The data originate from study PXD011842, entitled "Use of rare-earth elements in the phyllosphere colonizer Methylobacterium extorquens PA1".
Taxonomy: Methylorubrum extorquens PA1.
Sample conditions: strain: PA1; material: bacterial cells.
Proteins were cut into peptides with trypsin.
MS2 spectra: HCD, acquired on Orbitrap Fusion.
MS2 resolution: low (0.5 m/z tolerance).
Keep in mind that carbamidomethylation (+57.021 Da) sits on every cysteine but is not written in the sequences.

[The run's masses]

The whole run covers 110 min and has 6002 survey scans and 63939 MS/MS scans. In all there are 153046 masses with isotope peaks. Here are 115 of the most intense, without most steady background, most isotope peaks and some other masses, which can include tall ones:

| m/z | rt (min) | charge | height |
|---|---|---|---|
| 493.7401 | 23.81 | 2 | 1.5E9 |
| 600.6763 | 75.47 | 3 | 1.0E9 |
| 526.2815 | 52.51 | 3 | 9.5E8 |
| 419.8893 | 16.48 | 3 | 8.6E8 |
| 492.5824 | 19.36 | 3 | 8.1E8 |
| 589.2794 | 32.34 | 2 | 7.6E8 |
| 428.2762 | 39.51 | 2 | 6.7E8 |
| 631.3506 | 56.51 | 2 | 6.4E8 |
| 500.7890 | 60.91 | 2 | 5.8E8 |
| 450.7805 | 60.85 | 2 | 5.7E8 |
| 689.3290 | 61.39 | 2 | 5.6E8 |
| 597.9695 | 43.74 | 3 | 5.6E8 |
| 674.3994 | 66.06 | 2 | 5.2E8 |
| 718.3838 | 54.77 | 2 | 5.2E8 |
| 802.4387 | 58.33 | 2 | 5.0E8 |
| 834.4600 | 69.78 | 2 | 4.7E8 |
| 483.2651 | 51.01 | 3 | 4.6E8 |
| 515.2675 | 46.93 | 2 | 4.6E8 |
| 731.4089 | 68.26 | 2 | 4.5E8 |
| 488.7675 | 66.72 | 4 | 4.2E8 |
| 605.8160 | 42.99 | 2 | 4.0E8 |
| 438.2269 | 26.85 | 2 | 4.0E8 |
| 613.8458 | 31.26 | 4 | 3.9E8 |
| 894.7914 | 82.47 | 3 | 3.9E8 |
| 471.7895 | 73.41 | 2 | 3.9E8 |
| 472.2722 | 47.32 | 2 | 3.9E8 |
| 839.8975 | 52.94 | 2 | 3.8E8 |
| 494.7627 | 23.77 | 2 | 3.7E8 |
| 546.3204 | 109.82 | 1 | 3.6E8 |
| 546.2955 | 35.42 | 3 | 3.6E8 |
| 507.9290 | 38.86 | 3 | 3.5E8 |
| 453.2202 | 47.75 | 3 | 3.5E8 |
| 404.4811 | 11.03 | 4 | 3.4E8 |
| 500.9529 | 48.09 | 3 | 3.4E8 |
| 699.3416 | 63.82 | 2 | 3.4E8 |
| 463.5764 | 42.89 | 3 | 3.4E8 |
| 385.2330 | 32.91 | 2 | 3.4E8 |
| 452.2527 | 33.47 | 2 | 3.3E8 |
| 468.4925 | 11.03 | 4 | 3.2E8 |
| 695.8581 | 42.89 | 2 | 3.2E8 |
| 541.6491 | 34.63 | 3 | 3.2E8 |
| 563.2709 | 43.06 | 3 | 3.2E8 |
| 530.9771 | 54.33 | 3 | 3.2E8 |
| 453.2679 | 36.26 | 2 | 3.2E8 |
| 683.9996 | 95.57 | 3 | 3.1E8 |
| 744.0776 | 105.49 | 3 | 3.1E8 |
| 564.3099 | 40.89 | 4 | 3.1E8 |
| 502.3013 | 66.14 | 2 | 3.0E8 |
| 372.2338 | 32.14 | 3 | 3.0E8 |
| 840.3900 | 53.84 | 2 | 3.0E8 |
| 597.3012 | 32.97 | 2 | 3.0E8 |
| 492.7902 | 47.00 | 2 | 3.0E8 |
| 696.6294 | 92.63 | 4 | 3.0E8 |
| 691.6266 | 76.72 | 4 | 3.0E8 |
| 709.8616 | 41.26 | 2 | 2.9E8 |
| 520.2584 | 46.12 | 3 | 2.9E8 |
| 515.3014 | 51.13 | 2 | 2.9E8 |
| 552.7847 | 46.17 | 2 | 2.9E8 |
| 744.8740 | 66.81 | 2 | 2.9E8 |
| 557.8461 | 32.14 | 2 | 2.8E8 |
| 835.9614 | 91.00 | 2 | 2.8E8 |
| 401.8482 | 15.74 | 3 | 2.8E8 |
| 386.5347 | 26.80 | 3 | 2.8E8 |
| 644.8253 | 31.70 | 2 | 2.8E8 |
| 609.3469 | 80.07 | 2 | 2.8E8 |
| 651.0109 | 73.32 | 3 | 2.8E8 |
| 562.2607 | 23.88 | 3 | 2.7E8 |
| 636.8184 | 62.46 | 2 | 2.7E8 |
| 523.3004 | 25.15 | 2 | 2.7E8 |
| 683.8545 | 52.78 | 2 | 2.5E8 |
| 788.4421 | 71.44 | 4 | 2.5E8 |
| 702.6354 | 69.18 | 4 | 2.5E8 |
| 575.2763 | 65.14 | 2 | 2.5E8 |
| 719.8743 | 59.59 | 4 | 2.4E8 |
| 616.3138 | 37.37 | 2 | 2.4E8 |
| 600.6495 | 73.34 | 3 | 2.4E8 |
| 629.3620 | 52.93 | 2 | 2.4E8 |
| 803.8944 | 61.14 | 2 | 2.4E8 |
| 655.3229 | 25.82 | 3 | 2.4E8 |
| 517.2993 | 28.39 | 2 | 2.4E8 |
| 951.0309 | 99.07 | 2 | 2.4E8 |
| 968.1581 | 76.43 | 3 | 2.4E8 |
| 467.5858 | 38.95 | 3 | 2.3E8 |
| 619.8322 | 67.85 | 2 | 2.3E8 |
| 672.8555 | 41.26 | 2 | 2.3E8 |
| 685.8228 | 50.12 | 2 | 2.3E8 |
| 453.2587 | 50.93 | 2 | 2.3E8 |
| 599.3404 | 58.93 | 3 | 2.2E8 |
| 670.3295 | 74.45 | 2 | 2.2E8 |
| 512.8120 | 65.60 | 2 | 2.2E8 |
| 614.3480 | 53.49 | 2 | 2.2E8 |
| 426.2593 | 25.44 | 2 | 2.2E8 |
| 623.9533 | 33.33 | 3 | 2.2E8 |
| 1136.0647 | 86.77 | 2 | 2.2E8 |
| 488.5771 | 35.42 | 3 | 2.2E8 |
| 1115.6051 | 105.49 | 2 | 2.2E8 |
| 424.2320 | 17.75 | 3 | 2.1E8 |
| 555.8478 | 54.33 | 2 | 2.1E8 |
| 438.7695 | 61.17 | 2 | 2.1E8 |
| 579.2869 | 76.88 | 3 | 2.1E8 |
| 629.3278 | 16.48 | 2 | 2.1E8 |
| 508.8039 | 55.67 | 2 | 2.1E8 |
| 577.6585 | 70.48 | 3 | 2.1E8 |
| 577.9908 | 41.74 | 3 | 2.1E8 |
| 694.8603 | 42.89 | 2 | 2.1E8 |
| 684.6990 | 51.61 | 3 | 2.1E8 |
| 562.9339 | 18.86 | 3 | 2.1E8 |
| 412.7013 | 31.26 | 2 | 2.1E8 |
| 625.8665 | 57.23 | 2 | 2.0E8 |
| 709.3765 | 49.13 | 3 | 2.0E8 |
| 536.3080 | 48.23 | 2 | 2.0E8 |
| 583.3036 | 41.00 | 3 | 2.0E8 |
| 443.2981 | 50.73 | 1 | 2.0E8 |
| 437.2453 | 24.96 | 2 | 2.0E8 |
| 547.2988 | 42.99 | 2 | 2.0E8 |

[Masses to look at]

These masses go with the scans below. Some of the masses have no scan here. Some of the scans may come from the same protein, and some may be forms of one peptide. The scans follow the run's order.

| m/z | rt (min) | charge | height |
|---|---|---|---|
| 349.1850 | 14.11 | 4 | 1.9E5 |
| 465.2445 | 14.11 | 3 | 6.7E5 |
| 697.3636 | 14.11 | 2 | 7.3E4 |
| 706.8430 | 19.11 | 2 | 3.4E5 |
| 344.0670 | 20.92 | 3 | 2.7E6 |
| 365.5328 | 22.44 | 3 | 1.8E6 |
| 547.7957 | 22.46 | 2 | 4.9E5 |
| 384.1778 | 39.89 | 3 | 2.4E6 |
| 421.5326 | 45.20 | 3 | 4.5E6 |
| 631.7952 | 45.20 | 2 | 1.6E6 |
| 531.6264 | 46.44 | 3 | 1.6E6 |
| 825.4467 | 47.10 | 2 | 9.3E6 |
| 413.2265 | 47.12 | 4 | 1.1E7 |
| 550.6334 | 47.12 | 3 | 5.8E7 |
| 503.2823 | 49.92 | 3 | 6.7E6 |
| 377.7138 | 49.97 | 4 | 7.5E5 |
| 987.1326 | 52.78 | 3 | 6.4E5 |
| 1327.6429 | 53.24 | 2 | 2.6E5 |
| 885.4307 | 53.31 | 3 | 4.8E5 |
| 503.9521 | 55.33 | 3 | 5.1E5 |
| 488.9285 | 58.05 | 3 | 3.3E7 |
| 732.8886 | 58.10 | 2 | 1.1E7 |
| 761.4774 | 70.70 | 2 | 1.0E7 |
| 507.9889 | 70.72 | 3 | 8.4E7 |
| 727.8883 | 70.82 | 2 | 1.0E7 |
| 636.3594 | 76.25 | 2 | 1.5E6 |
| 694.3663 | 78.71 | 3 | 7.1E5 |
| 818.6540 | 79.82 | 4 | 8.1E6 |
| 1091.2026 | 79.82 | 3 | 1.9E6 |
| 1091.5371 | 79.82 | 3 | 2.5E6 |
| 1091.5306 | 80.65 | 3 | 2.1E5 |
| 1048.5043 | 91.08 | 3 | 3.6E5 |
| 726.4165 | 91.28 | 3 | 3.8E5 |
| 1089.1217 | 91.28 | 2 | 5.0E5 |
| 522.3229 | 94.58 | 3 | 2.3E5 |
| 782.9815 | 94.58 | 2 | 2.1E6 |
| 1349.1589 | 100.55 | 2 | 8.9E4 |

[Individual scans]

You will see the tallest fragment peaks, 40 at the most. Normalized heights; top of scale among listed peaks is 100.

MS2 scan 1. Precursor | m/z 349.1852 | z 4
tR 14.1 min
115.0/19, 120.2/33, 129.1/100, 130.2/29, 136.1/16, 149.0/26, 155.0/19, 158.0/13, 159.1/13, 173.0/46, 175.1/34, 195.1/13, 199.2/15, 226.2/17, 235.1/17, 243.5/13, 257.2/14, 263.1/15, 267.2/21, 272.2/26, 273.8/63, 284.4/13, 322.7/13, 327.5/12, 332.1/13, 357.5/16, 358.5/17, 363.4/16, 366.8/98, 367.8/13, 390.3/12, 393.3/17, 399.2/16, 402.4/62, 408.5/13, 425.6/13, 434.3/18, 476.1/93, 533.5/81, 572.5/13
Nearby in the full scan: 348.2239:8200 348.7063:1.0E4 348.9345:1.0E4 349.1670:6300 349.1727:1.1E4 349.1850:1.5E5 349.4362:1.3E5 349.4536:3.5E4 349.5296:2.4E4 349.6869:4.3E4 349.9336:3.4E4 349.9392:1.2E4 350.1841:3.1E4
Interpretation: TVKDFAADRNTR, 99%
Protein: Protoporphyrinogen IX oxidase (hemJ, A0AAX3WJ22, Methylorubrum extorquens)
Matched peaks: 120.2 imm F, 173.0 a2, 175.1 y1, 273.8 y4^2+, 366.8 y6^2+, 390.3 y3, 402.4 y7^2+, 476.1 y8^2+, 533.5 y9^2+

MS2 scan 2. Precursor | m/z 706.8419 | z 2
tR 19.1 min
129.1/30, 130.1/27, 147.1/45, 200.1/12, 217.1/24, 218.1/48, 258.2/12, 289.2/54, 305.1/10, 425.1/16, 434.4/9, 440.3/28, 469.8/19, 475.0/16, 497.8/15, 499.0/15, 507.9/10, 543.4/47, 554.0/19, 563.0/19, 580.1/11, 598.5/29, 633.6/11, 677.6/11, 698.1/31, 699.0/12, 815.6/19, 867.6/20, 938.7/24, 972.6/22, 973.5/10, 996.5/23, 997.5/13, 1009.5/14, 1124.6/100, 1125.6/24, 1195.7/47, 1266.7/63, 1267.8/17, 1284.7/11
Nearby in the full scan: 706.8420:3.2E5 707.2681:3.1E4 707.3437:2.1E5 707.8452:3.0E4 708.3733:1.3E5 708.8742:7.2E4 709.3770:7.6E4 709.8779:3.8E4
Interpretation: (pyro)-QSENRPTAAADAAK, 99%
Protein: Uncharacterized protein (KEC54_21510, A0AAX3WC83, Methylorubrum extorquens)
Matched peaks: 129.1 y1-H2O, 147.1 y1, 200.1 y2-H2O, 218.1 y2, 289.2 y3, 425.1 b4-NH3, 434.4 b8^2+, 469.8 b9^2+, 543.4 y11^2+, 563.0 b11^2+, 598.5 b5, 698.1 parent-H2O^2+, 815.6 y9, 867.6 b8, 938.7 b9, 1009.5 b10, 1124.6 b11, 1125.6 b11 iso1, 1195.7 b12, 1266.7 b13, 1267.8 b13 iso1, 1284.7 y13-NH3

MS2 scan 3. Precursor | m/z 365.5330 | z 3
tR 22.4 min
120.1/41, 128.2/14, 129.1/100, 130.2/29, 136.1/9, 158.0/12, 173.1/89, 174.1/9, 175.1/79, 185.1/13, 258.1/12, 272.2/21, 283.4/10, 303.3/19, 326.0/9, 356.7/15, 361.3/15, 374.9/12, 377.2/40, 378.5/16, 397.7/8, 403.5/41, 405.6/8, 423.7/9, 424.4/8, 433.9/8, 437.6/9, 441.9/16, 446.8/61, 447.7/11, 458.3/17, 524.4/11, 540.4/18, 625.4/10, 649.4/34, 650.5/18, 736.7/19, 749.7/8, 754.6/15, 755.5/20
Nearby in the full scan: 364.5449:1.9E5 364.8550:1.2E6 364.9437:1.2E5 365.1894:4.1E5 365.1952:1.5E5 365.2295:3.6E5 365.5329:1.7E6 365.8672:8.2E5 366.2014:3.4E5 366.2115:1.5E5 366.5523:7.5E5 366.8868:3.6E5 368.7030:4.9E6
Interpretation: VLKETFSDR, 99%
Protein: Methyltransferase type 12 (KEC54_18475, A0AAX3WAE4, Methylorubrum extorquens)
Matched peaks: 120.1 imm F, 158.0 y1-NH3, 175.1 y1, 185.1 a2, 272.2 y2-H2O, 377.2 y3, 403.5 b7^2+, 441.9 y7^2+, 524.4 y4, 625.4 y5

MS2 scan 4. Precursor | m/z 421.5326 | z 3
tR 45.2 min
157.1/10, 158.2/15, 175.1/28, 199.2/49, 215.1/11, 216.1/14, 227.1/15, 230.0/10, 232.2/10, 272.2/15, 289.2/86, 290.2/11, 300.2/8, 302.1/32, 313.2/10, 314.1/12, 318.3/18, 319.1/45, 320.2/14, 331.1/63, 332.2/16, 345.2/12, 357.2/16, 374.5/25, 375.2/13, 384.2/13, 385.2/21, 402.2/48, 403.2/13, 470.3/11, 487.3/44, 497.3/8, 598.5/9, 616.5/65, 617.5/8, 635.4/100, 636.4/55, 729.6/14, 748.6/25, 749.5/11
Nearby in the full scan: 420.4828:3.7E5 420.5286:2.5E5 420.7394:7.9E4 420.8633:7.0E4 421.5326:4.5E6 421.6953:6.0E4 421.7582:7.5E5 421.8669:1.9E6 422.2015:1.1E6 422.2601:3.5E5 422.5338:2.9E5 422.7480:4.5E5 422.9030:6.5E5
Interpretation: (ac)-MGAEPDAFLGGR, 85%
Protein: Methyltransferase (KEC54_17220, A0AAX3WAH5, Methylorubrum extorquens)
Matched peaks: 157.1 y1-H2O, 158.2 y1-NH3, 175.1 y1, 215.1 y2-NH3, 232.2 y2, 272.2 y3-NH3, 289.2 y3, 302.1 b3, 313.2 b6-H2O^2+, 384.2 y4-H2O, 385.2 y4-NH3, 402.2 y4, 403.2 y4 iso1

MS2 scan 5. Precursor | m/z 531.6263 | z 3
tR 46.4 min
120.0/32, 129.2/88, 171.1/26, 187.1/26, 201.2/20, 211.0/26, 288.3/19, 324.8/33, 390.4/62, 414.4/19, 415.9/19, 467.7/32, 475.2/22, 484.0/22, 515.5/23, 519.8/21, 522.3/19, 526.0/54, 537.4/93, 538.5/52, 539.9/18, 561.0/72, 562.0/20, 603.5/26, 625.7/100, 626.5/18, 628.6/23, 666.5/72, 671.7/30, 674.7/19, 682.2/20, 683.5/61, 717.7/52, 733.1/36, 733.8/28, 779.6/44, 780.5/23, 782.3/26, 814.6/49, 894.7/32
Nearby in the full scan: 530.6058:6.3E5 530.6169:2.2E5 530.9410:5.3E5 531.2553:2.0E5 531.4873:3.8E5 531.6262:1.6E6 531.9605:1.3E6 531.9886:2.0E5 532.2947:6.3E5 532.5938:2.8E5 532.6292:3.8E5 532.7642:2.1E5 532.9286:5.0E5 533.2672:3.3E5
Interpretation: KVDTALADLEFSRK, 99%
Protein: Large ribosomal subunit protein uL22 (rplV, A9W4Q6, Methylorubrum extorquens)
Matched peaks: 120.0 imm F, 129.2 y1-H2O, 390.4 y3, 515.5 b5, 519.8 b10-H2O^2+, 526.0 parent-H2O^3+, 537.4 y4, 539.9 y9^2+, 628.6 b6, 666.5 y5, 683.5 y12^2+, 733.1 y13^2+, 779.6 y6, 780.5 y6 iso1, 814.6 b8, 894.7 y7

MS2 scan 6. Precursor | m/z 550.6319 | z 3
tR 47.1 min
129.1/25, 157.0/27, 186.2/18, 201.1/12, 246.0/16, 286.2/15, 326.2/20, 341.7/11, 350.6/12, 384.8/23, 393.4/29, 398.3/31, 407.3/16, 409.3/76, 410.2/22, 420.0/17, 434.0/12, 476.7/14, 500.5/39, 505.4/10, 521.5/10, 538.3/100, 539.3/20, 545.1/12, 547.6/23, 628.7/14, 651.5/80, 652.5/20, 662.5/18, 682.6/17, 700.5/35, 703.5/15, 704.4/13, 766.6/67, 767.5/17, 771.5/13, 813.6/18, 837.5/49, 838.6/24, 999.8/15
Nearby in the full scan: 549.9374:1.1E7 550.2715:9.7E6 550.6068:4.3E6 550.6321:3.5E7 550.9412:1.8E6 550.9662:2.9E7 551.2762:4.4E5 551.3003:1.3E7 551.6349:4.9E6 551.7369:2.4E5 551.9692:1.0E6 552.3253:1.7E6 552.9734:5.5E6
Interpretation: GKKVDTALADLEFSR, 99%
Protein: Large ribosomal subunit protein uL22 (rplV, A9W4Q6, Methylorubrum extorquens)
Matched peaks: 186.2 b2, 326.2 y5^2+, 398.3 b8-H2O^2+, 407.3 b8^2+, 409.3 y3, 410.2 y3 iso1, 434.0 b9-H2O^2+, 500.5 b10^2+, 538.3 y4, 539.3 y4 iso1, 545.1 parent-H2O^3+, 651.5 y5, 652.5 y5 iso1, 700.5 b7, 766.6 y6, 767.5 y6 iso1, 813.6 b8, 837.5 y7, 838.6 y7 iso1, 999.8 b10

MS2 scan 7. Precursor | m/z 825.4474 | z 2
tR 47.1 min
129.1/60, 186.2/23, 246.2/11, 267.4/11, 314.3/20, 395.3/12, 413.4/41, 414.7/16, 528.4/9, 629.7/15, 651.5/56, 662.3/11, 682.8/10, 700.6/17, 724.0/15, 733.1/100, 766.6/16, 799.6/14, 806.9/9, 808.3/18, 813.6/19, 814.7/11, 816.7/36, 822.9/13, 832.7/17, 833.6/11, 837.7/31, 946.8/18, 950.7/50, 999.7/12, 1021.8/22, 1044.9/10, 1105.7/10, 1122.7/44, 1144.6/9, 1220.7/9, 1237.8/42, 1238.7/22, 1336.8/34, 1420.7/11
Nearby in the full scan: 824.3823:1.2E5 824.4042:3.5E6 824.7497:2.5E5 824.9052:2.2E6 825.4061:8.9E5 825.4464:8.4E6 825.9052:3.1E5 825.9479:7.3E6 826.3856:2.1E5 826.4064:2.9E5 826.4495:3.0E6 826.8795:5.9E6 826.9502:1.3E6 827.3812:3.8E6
Same neutral mass as scan 6, at another charge and at about the same time. Recurring here: scan 6's b2, b7, b8, b10, y5, y6 and y7.
Interpretation: GKKVDTALADLEFSR, 99%
Protein: Large ribosomal subunit protein uL22 (rplV, A9W4Q6, Methylorubrum extorquens)
Matched peaks: 186.2 b2, 314.3 b3, 395.3 b4-H2O, 413.4 b4, 528.4 b5, 629.7 b6, 651.5 y5, 700.6 b7, 724.0 y13-H2O^2+, 733.1 y13^2+, 766.6 y6, 813.6 b8, 814.7 b8 iso1, 816.7 parent-H2O^2+, 837.7 y7, 950.7 y8, 999.7 b10, 1021.8 y9, 1105.7 y10-NH3, 1122.7 y10, 1220.7 y11-NH3, 1237.8 y11, 1238.7 y11 iso1, 1336.8 y12

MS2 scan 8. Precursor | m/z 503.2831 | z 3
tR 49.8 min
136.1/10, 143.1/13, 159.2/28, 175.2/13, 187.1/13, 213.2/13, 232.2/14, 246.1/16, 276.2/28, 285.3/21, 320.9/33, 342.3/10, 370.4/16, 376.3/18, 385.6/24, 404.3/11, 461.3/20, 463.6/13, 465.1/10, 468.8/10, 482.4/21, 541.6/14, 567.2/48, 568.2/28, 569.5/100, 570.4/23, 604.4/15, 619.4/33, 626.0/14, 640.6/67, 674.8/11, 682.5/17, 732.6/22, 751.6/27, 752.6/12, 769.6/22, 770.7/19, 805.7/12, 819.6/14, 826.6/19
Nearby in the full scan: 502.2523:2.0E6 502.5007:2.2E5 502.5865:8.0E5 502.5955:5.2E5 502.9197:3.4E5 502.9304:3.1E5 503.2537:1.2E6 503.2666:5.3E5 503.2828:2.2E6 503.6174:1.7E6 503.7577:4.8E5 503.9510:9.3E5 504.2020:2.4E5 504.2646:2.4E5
Interpretation: DRPSILSVASGHLR, 99%
Protein: Methyltransferase type 12 (KEC54_18475, A0AAX3WAE4, Methylorubrum extorquens)
Matched peaks: 175.2 y1, 285.3 b5^2+ or y5^2+, 320.9 y6^2+, 370.4 y7^2+, 376.3 b7-H2O^2+, 385.6 b7^2+, 482.4 y4, 569.5 y5 or b5, 640.6 y6, 682.5 b6, 751.6 b7-H2O, 752.6 b7-H2O iso1, 769.6 b7, 826.6 y8

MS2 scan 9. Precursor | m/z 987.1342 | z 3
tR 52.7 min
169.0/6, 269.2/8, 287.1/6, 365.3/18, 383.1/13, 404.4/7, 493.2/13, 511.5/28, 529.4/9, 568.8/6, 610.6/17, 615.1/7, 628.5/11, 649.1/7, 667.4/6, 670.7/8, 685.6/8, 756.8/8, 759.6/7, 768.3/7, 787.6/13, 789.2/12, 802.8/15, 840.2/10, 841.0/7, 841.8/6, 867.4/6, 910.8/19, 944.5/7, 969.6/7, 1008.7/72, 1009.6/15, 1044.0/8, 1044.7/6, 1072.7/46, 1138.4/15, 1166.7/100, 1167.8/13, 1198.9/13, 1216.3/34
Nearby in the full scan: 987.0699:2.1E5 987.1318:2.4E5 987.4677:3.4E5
Interpretation: ELGTQVGMGAPVSEPDYGQQKGPNDTAGR, 90%
Protein: Uncharacterized protein (KEC54_21510, A0AAX3WC83, Methylorubrum extorquens)
Matched peaks: 404.4 y4, 511.5 b5-H2O, 529.4 b5, 615.1 y12^2+, 628.5 b6, 685.6 b7, 787.6 y8, 802.8 y15^2+, 867.4 y16^2+, 910.8 y17^2+, 944.5 b10, 1008.7 y19^2+, 1072.7 y21^2+, 1138.4 y22^2+, 1166.7 y23^2+, 1216.3 y24^2+

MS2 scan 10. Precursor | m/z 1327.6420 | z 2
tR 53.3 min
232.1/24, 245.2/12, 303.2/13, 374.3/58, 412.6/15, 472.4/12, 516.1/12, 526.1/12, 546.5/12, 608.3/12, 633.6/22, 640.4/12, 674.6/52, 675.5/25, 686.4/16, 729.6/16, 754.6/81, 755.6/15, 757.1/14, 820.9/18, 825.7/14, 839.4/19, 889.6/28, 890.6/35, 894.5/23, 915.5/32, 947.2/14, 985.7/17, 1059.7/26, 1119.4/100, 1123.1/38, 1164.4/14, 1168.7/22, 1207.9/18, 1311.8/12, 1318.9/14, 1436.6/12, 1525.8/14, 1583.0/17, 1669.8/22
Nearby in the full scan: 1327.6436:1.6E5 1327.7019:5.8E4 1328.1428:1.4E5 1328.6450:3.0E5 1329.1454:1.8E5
Interpretation: ESGGSPGTVGGVSGPVGAAAGSGQADAVAAGR, 90%
Protein: Uncharacterized protein (KEC54_21510, A0AAX3WC83, Methylorubrum extorquens)
Matched peaks: 232.1 y2, 303.2 y3, 374.3 y4, 754.6 b9-H2O or y18-H2O^2+, 915.5 y10, 985.7 b12 or y11-NH3, 1059.7 y12, 1119.4 y27^2+, 1311.8 y16-H2O, 1318.9 parent-H2O^2+, 1525.8 y18, 1583.0 y19, 1669.8 y20

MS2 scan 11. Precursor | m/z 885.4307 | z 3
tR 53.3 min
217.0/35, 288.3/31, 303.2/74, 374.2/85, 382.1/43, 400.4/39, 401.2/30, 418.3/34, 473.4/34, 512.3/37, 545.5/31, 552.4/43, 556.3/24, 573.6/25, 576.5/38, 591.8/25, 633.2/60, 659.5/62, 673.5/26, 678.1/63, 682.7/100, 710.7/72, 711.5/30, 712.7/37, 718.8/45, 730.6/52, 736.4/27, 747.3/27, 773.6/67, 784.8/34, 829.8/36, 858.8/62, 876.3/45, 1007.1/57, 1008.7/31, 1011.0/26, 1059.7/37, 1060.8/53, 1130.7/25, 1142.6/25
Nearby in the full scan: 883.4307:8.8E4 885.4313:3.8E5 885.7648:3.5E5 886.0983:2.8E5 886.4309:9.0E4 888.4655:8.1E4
The same neutral mass as scan 10, in a different charge state and at about the same time. The peaks in common include that scan's y3, y4 and y12.
Interpretation: ESGGSPGTVGGVSGPVGAAAGSGQADAVAAGR, 90%
Protein: Uncharacterized protein (KEC54_21510, A0AAX3WC83, Methylorubrum extorquens)
Matched peaks: 303.2 y3, 374.2 y4, 418.3 b5, 473.4 y5, 659.5 y7, 673.5 b8, 730.6 y8, 858.8 y9, 1059.7 y12, 1130.7 y13

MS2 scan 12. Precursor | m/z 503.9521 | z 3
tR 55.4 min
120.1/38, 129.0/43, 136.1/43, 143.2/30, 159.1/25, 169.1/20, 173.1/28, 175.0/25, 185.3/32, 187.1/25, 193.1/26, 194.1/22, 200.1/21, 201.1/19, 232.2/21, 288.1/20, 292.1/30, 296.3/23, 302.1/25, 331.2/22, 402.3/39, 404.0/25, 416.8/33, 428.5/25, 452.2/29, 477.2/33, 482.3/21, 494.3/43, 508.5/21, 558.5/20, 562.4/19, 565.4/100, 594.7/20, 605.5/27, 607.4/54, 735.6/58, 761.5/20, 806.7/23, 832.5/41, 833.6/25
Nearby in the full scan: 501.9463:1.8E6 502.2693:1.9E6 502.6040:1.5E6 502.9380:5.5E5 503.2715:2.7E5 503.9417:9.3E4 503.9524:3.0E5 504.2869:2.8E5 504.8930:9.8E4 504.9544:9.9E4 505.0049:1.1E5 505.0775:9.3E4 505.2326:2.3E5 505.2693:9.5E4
Interpretation: LGEHVAPAGLYAAIK, 99%
Protein: DUF3604 domain-containing protein (TK0001_2378, A0A2N9AP96, Methylorubrum extorquens)
Matched peaks: 136.1 imm Y, 143.2 a2, 331.2 y3, 402.3 y4, 404.0 y8^2+, 416.8 b9^2+, 452.2 y9^2+, 565.4 y5, 607.4 b6, 735.6 y7, 806.7 y8, 832.5 b9, 833.6 b9 iso1

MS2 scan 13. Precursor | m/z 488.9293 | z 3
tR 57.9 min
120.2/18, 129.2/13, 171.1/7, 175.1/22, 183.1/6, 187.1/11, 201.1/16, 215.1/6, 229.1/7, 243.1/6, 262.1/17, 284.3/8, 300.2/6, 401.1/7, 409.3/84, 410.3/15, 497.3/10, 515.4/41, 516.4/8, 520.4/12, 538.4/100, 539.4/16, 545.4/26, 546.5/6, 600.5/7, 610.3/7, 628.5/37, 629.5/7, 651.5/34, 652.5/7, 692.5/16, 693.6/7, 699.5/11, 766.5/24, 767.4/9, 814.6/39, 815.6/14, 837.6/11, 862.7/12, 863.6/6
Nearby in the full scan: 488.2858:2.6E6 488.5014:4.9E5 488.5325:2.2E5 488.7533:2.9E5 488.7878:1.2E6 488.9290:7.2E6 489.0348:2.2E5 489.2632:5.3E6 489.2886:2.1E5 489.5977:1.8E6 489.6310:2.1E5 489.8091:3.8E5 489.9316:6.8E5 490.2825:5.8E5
Against scan 5, the neutral mass is about 128.09 Da lighter. Shared peaks include scan 5's b5, b6 and b8. Shifted by that mass: that scan's y3 to 262.1 (y2 here), y4 to 409.3 (y3 here), y5 to 538.4 (y4 here), y6 to 651.5 (y5 here), y7 to 766.5 (y6 here).
Interpretation: KVDTALADLEFSR, 99%
Protein: Large ribosomal subunit protein uL22 (rplV, A9W4Q6, Methylorubrum extorquens)
Matched peaks: 120.2 imm F, 262.1 y2, 409.3 y3, 410.3 y3 iso1, 497.3 b5-H2O, 515.4 b5, 516.4 b5 iso1, 538.4 y4, 539.4 y4 iso1, 628.5 b6, 629.5 b6 iso1, 651.5 y5, 652.5 y5 iso1, 699.5 b7, 766.5 y6, 767.4 y6 iso1, 814.6 b8, 815.6 b8 iso1, 837.6 y7

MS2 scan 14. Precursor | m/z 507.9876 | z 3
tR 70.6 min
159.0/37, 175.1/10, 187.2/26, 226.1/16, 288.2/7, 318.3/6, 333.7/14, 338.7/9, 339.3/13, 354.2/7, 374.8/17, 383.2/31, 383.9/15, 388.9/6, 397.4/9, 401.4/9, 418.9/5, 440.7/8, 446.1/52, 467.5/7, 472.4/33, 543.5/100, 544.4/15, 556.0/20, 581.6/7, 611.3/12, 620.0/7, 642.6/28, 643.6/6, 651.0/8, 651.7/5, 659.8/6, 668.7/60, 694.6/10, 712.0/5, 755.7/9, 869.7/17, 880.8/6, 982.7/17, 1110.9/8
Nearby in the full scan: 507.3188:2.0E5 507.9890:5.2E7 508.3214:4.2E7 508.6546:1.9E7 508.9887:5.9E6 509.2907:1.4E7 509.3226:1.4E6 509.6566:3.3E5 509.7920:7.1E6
Interpretation: VSPQKLNLVAALIR, 99%
Protein: Large ribosomal subunit protein uL22 (rplV, A9W4Q6, Methylorubrum extorquens)
Matched peaks: 175.1 y1, 187.2 b2, 288.2 y2, 383.2 y3-H2O, 401.4 y3, 446.1 y12^3+, 472.4 y4, 543.5 y5, 544.4 y5 iso1, 556.0 y10^2+, 620.0 y11^2+, 642.6 y6, 643.6 y6 iso1, 668.7 y12^2+, 712.0 y13^2+, 755.7 y7, 869.7 y8, 880.8 b8, 982.7 y9, 1110.9 y10

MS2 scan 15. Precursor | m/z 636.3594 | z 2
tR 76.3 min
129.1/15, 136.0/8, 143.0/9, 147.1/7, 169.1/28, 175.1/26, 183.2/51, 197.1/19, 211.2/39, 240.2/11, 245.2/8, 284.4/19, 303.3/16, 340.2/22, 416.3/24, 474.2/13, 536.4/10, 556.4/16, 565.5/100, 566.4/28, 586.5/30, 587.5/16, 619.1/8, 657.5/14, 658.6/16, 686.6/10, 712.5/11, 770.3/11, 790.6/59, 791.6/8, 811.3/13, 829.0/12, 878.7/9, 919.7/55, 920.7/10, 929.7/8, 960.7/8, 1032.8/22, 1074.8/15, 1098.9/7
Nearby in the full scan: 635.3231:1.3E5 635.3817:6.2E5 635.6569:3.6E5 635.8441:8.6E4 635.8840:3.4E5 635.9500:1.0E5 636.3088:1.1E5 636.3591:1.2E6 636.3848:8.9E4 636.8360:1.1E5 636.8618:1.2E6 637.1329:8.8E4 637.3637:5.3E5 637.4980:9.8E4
Interpretation: AAPLEGFGLLQR, 99%
Protein: Glucan biosynthesis protein D (BK022_23800, A0A1S1NVQ3, Methylorubrum extorquens)
Matched peaks: 143.0 b2, 175.1 y1, 240.2 b3, 303.3 y2, 416.3 y3, 565.5 y10^2+, 586.5 y5, 686.6 b7, 790.6 y7, 791.6 y7 iso1, 919.7 y8, 920.7 y8 iso1, 1032.8 y9

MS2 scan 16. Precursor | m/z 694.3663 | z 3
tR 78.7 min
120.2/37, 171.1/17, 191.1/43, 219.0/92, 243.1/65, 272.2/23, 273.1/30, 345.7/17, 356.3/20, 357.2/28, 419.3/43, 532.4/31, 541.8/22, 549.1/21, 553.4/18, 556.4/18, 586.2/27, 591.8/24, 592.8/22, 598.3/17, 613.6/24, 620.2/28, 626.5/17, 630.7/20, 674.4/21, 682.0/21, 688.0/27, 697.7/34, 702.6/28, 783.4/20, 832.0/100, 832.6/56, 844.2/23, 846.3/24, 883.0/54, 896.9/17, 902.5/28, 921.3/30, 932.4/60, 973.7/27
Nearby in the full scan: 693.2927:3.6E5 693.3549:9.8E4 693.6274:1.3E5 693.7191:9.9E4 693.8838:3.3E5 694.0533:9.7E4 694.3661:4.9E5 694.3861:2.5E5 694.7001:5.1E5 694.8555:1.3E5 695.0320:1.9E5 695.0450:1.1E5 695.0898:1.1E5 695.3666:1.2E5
Interpretation: FAVTPGDPSHVAVEAALFPR, 99%
Protein: Glucan biosynthesis protein D (BK022_23800, A0A1S1NVQ3, Methylorubrum extorquens)
Matched peaks: 120.2 imm F, 191.1 a2, 219.0 b2, 272.2 y2, 419.3 y3 or b4, 532.4 y4, 674.4 y6, 697.7 y13^2+, 783.4 y15^2+, 832.0 y16^2+ or b17^2+, 902.5 y8, 932.4 y18^2+, 973.7 y9

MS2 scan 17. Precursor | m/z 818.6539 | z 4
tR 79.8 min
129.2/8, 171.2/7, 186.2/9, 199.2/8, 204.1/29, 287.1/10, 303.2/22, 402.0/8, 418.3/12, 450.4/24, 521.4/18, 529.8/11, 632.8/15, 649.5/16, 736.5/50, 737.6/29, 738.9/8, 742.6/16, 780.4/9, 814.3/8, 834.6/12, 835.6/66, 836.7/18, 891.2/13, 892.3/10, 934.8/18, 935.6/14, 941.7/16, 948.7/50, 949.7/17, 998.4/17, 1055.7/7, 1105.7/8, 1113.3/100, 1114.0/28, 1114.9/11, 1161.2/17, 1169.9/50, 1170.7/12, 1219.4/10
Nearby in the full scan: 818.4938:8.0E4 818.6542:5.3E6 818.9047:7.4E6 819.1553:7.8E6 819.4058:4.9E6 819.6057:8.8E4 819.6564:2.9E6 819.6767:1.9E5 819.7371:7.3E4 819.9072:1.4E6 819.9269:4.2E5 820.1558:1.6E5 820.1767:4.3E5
Interpretation: KCLESAIANAENNHDLDVDDLVVSQAFVGK, 99%
Protein: Large ribosomal subunit protein uL22 (rplV, A9W4Q6, Methylorubrum extorquens)
Matched peaks: 129.2 y1-H2O, 186.2 y2-H2O, 303.2 y3, 402.0 b7^2+, 418.3 y8^2+, 450.4 y4, 521.4 y5, 529.8 b10^2+, 632.8 b17^3+, 649.5 y6, 736.5 y7, 737.6 y7 iso1, 738.9 y20^3+, 742.6 b20^3+, 780.4 b21^3+, 814.3 parent-H2O^4+, 834.6 b15^2+, 835.6 y8, 836.7 y8 iso1, 891.2 b16^2+, 934.8 y9, 941.7 b26^3+, 948.7 b17^2+, 998.4 b18^2+, 1055.7 b19^2+, 1113.3 b20^2+, 1169.9 b21^2+, 1170.7 b11-NH3, 1219.4 b22^2+

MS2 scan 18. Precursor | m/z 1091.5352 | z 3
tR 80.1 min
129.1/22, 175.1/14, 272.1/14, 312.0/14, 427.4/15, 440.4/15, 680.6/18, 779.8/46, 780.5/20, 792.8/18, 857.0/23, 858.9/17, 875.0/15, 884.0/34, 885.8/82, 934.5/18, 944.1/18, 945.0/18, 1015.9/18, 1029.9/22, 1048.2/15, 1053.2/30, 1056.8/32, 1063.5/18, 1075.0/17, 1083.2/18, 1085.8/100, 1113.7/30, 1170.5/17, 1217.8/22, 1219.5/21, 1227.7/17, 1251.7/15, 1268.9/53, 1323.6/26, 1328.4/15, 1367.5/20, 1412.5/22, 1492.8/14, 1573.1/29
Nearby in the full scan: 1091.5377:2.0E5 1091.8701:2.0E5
Interpretation: no confident match

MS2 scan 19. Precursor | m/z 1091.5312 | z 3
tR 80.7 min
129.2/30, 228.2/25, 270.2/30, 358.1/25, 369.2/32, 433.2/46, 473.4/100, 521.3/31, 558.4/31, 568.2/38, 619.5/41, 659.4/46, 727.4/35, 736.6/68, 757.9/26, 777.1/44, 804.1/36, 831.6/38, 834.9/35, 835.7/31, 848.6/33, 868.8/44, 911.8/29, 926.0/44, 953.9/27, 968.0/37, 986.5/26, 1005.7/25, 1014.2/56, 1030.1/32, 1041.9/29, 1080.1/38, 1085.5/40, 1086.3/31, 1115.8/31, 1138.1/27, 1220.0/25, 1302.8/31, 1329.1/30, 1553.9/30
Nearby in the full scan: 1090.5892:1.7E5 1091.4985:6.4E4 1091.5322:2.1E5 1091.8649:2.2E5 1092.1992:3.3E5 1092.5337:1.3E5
Interpretation: KCLESAIANAEN(deam)NHDLDVDDLVVSQAFVGK, 25%; or KCLESAIANAENN(deam)HDLDVDDLVVSQAFVGK, 20%; or KCLESAIAN(deam)AENNHDLDVDDLVVSQAFVGK, 10%
Protein: Large ribosomal subunit protein uL22 (rplV, A9W4Q6, Methylorubrum extorquens), if the peptide is right
Matched peaks under the best match: 129.2 y1-H2O, 521.3 y5, 736.6 y7, 834.9 b15^2+, 1220.0 b22^2+, 1302.8 b12, 1553.9 b14

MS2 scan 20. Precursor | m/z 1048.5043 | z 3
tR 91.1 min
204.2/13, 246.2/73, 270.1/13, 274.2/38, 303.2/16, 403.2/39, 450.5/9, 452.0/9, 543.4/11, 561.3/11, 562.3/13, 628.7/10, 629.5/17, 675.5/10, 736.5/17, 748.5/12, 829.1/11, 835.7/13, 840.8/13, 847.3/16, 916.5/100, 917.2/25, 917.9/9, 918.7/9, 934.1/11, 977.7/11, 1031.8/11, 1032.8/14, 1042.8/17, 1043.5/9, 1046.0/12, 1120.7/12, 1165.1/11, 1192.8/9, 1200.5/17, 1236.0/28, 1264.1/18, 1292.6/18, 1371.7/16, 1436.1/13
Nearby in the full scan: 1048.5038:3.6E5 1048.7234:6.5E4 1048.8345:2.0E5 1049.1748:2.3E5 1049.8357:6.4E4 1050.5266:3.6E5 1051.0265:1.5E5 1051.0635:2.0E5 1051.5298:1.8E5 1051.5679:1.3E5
Relative to scan 17, the neutral mass is about 128.10 Da lighter. Recurring here: that scan's y3 and y7. Moved by the same mass, divided by the ion's charge: scan 17's b18^2+ to 934.1 (b17^2+ here).
Interpretation: CLESAIANAENNHDLDVDDLVVSQAFVGK, 90%
Protein: Large ribosomal subunit protein uL22 (rplV, A9W4Q6, Methylorubrum extorquens)
Matched peaks: 204.2 y2, 246.2 a2, 274.2 b2, 303.2 y3, 403.2 b3, 561.3 b5, 736.5 y7, 916.5 y9-H2O, 934.1 b17^2+, 1200.5 y22^2+, 1236.0 y23^2+, 1292.6 y24^2+, 1371.7 y26^2+, 1436.1 y27^2+

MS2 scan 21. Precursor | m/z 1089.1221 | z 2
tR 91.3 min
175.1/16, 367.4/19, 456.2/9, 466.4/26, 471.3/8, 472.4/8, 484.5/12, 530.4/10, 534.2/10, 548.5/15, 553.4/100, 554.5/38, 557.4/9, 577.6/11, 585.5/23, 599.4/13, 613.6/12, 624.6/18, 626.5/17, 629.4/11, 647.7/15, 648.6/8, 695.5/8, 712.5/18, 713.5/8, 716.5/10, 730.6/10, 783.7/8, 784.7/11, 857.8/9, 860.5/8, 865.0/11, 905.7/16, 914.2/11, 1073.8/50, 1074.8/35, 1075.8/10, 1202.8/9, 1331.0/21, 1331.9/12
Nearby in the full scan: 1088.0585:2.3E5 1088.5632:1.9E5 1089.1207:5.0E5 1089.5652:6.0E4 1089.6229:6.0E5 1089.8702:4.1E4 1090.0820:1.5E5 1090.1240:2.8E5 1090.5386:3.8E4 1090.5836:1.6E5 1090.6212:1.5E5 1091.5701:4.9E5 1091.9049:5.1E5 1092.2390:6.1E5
Interpretation: LAYSLVTVGAEPAPALAPPLAR, 90%
Protein: Glucan biosynthesis protein D (BK022_23800, A0A1S1NVQ3, Methylorubrum extorquens)
Matched peaks: 175.1 y1, 456.2 y4, 530.4 b5-H2O, 548.5 b5, 553.4 y5, 554.5 y5 iso1, 624.6 y6, 629.4 b6-H2O, 647.7 b6, 648.6 b6 iso1, 730.6 b7-H2O, 905.7 y9, 1073.8 y11, 1074.8 y11 iso1, 1202.8 y12, 1331.0 y14, 1331.9 y14 iso1

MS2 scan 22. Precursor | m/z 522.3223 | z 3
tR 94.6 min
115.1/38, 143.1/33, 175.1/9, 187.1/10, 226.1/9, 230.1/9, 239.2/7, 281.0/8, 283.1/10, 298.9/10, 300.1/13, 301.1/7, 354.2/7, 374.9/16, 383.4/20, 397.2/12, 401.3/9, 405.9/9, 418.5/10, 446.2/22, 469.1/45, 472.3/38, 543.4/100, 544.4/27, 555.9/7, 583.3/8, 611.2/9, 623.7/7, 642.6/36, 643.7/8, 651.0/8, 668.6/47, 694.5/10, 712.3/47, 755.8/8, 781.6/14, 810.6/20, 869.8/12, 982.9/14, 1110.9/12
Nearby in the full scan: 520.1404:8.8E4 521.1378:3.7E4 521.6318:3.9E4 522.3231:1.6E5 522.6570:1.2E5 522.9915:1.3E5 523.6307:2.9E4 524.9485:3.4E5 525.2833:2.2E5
Against scan 14, this peptide measures about 43.00 Da heavier. Recurring here: scan 14's y7, y8, y9, y10, y10^2+, y12^2+, y12^3+ and y13^2+. Moved by the same mass: scan 14's b2 to 230.1.
Interpretation: (carb)-VSPQKLNLVAALIR, 85%
Protein: Large ribosomal subunit protein uL22 (rplV, A9W4Q6, Methylorubrum extorquens)
Matched peaks: 115.1 a1, 143.1 b1, 175.1 y1, 230.1 b2, 383.4 y3-H2O, 397.2 b7-H2O^2+ or b7-NH3^2+, 401.3 y3, 405.9 b7^2+, 446.2 y12^3+, 472.3 y4, 543.4 y5, 544.4 y5 iso1, 555.9 y10^2+, 583.3 b5, 642.6 y6, 643.7 y6 iso1, 668.6 y12^2+, 712.3 y13^2+, 755.8 y7, 810.6 b7, 869.8 y8, 982.9 y9, 1110.9 y10

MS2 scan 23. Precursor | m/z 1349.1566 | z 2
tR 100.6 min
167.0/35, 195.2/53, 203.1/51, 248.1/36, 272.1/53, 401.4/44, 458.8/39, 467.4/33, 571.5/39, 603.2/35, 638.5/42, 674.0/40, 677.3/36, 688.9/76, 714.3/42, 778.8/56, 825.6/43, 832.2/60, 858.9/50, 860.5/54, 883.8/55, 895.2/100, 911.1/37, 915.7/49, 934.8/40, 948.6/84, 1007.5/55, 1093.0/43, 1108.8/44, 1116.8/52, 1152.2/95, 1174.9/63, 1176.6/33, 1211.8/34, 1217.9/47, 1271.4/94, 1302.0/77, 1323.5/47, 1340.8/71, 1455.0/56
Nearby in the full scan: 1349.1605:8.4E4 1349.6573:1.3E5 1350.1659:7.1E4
Interpretation: none found

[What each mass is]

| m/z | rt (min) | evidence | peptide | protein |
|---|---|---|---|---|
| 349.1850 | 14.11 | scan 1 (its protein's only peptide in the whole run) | TVKDFAADRNTR | hemJ (rests on one peptide) |
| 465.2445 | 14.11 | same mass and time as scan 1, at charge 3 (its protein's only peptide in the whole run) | TVKDFAADRNTR | hemJ (rests on one peptide) |
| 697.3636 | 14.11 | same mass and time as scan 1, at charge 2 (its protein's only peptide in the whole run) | TVKDFAADRNTR | hemJ (rests on one peptide) |
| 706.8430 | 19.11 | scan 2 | (pyro)-QSENRPTAAADAAK | Uncharacterized protein (A0AAX3WC83) |
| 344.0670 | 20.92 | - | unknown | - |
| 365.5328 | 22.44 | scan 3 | VLKETFSDR | Methyltransferase type 12 (A0AAX3WAE4) |
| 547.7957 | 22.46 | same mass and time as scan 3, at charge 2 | VLKETFSDR | Methyltransferase type 12 (A0AAX3WAE4) |
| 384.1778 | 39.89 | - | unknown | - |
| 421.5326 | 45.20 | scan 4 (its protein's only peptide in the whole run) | (ac)-MGAEPDAFLGGR | Methyltransferase (A0AAX3WAH5) (rests on one peptide) |
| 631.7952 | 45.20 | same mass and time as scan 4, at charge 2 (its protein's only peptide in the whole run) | (ac)-MGAEPDAFLGGR | Methyltransferase (A0AAX3WAH5) (rests on one peptide) |
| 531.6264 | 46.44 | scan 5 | KVDTALADLEFSRK | rplV |
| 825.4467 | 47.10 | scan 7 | GKKVDTALADLEFSR | rplV |
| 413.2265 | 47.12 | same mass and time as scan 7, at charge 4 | GKKVDTALADLEFSR | rplV |
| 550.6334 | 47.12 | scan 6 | GKKVDTALADLEFSR | rplV |
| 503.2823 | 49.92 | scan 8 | DRPSILSVASGHLR | Methyltransferase type 12 (A0AAX3WAE4) |
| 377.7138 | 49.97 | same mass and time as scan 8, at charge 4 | DRPSILSVASGHLR | Methyltransferase type 12 (A0AAX3WAE4) |
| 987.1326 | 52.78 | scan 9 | ELGTQVGMGAPVSEPDYGQQKGPNDTAGR | Uncharacterized protein (A0AAX3WC83) |
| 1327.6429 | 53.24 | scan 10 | ESGGSPGTVGGVSGPVGAAAGSGQADAVAAGR | Uncharacterized protein (A0AAX3WC83) |
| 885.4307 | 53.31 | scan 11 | ESGGSPGTVGGVSGPVGAAAGSGQADAVAAGR | Uncharacterized protein (A0AAX3WC83) |
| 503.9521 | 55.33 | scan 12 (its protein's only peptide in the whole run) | LGEHVAPAGLYAAIK | DUF3604 domain-containing protein (A0A2N9AP96) (rests on one peptide) |
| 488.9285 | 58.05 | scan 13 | KVDTALADLEFSR | rplV |
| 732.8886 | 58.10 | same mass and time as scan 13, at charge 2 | KVDTALADLEFSR | rplV |
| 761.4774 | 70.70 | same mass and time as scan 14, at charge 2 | VSPQKLNLVAALIR | rplV |
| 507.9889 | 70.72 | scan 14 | VSPQKLNLVAALIR | rplV |
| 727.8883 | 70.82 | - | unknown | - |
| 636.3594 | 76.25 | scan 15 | AAPLEGFGLLQR | Glucan biosynthesis protein D (A0A1S1NVQ3) |
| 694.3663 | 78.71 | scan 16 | FAVTPGDPSHVAVEAALFPR | Glucan biosynthesis protein D (A0A1S1NVQ3) |
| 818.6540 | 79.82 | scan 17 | KCLESAIANAENNHDLDVDDLVVSQAFVGK | rplV |
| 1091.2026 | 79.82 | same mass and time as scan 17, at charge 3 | KCLESAIANAENNHDLDVDDLVVSQAFVGK | rplV |
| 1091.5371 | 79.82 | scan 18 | unknown | - |
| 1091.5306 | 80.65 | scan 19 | KCLESAIANAEN(deam)NHDLDVDDLVVSQAFVGK (only a guess) | rplV, if the peptide is right |
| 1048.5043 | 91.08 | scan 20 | CLESAIANAENNHDLDVDDLVVSQAFVGK | rplV |
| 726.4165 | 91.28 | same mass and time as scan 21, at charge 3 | LAYSLVTVGAEPAPALAPPLAR | Glucan biosynthesis protein D (A0A1S1NVQ3) |
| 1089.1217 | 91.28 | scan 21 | LAYSLVTVGAEPAPALAPPLAR | Glucan biosynthesis protein D (A0A1S1NVQ3) |
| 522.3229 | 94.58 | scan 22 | (carb)-VSPQKLNLVAALIR | rplV |
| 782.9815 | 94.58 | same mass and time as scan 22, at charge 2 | (carb)-VSPQKLNLVAALIR | rplV |
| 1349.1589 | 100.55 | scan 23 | unknown | - |

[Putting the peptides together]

- Scans 2, 9, 10 and 11: 3 peptides of Uncharacterized protein (KEC54_21510, A0AAX3WC83, Methylorubrum extorquens). These scans cover residues 40-68, 99-130 and 141-154 of its 207 residues.
- Scans 3 and 8: 2 peptides of Methyltransferase type 12 (KEC54_18475, A0AAX3WAE4, Methylorubrum extorquens). These scans cover residues 79-87 and 184-197 of its 355 residues.
- Scans 5, 6, 7, 13, 14, 17, 20 and 22: 6 peptides of Large ribosomal subunit protein uL22 (rplV, A9W4Q6, Methylorubrum extorquens). These scans cover residues 24-53 and 61-90 of its 127 residues. Scan 19 may belong here too.
- Scans 15, 16 and 21: 3 peptides of Glucan biosynthesis protein D (BK022_23800, A0A1S1NVQ3, Methylorubrum extorquens). These scans cover residues 266-285, 355-366 and 432-453 of its 558 residues.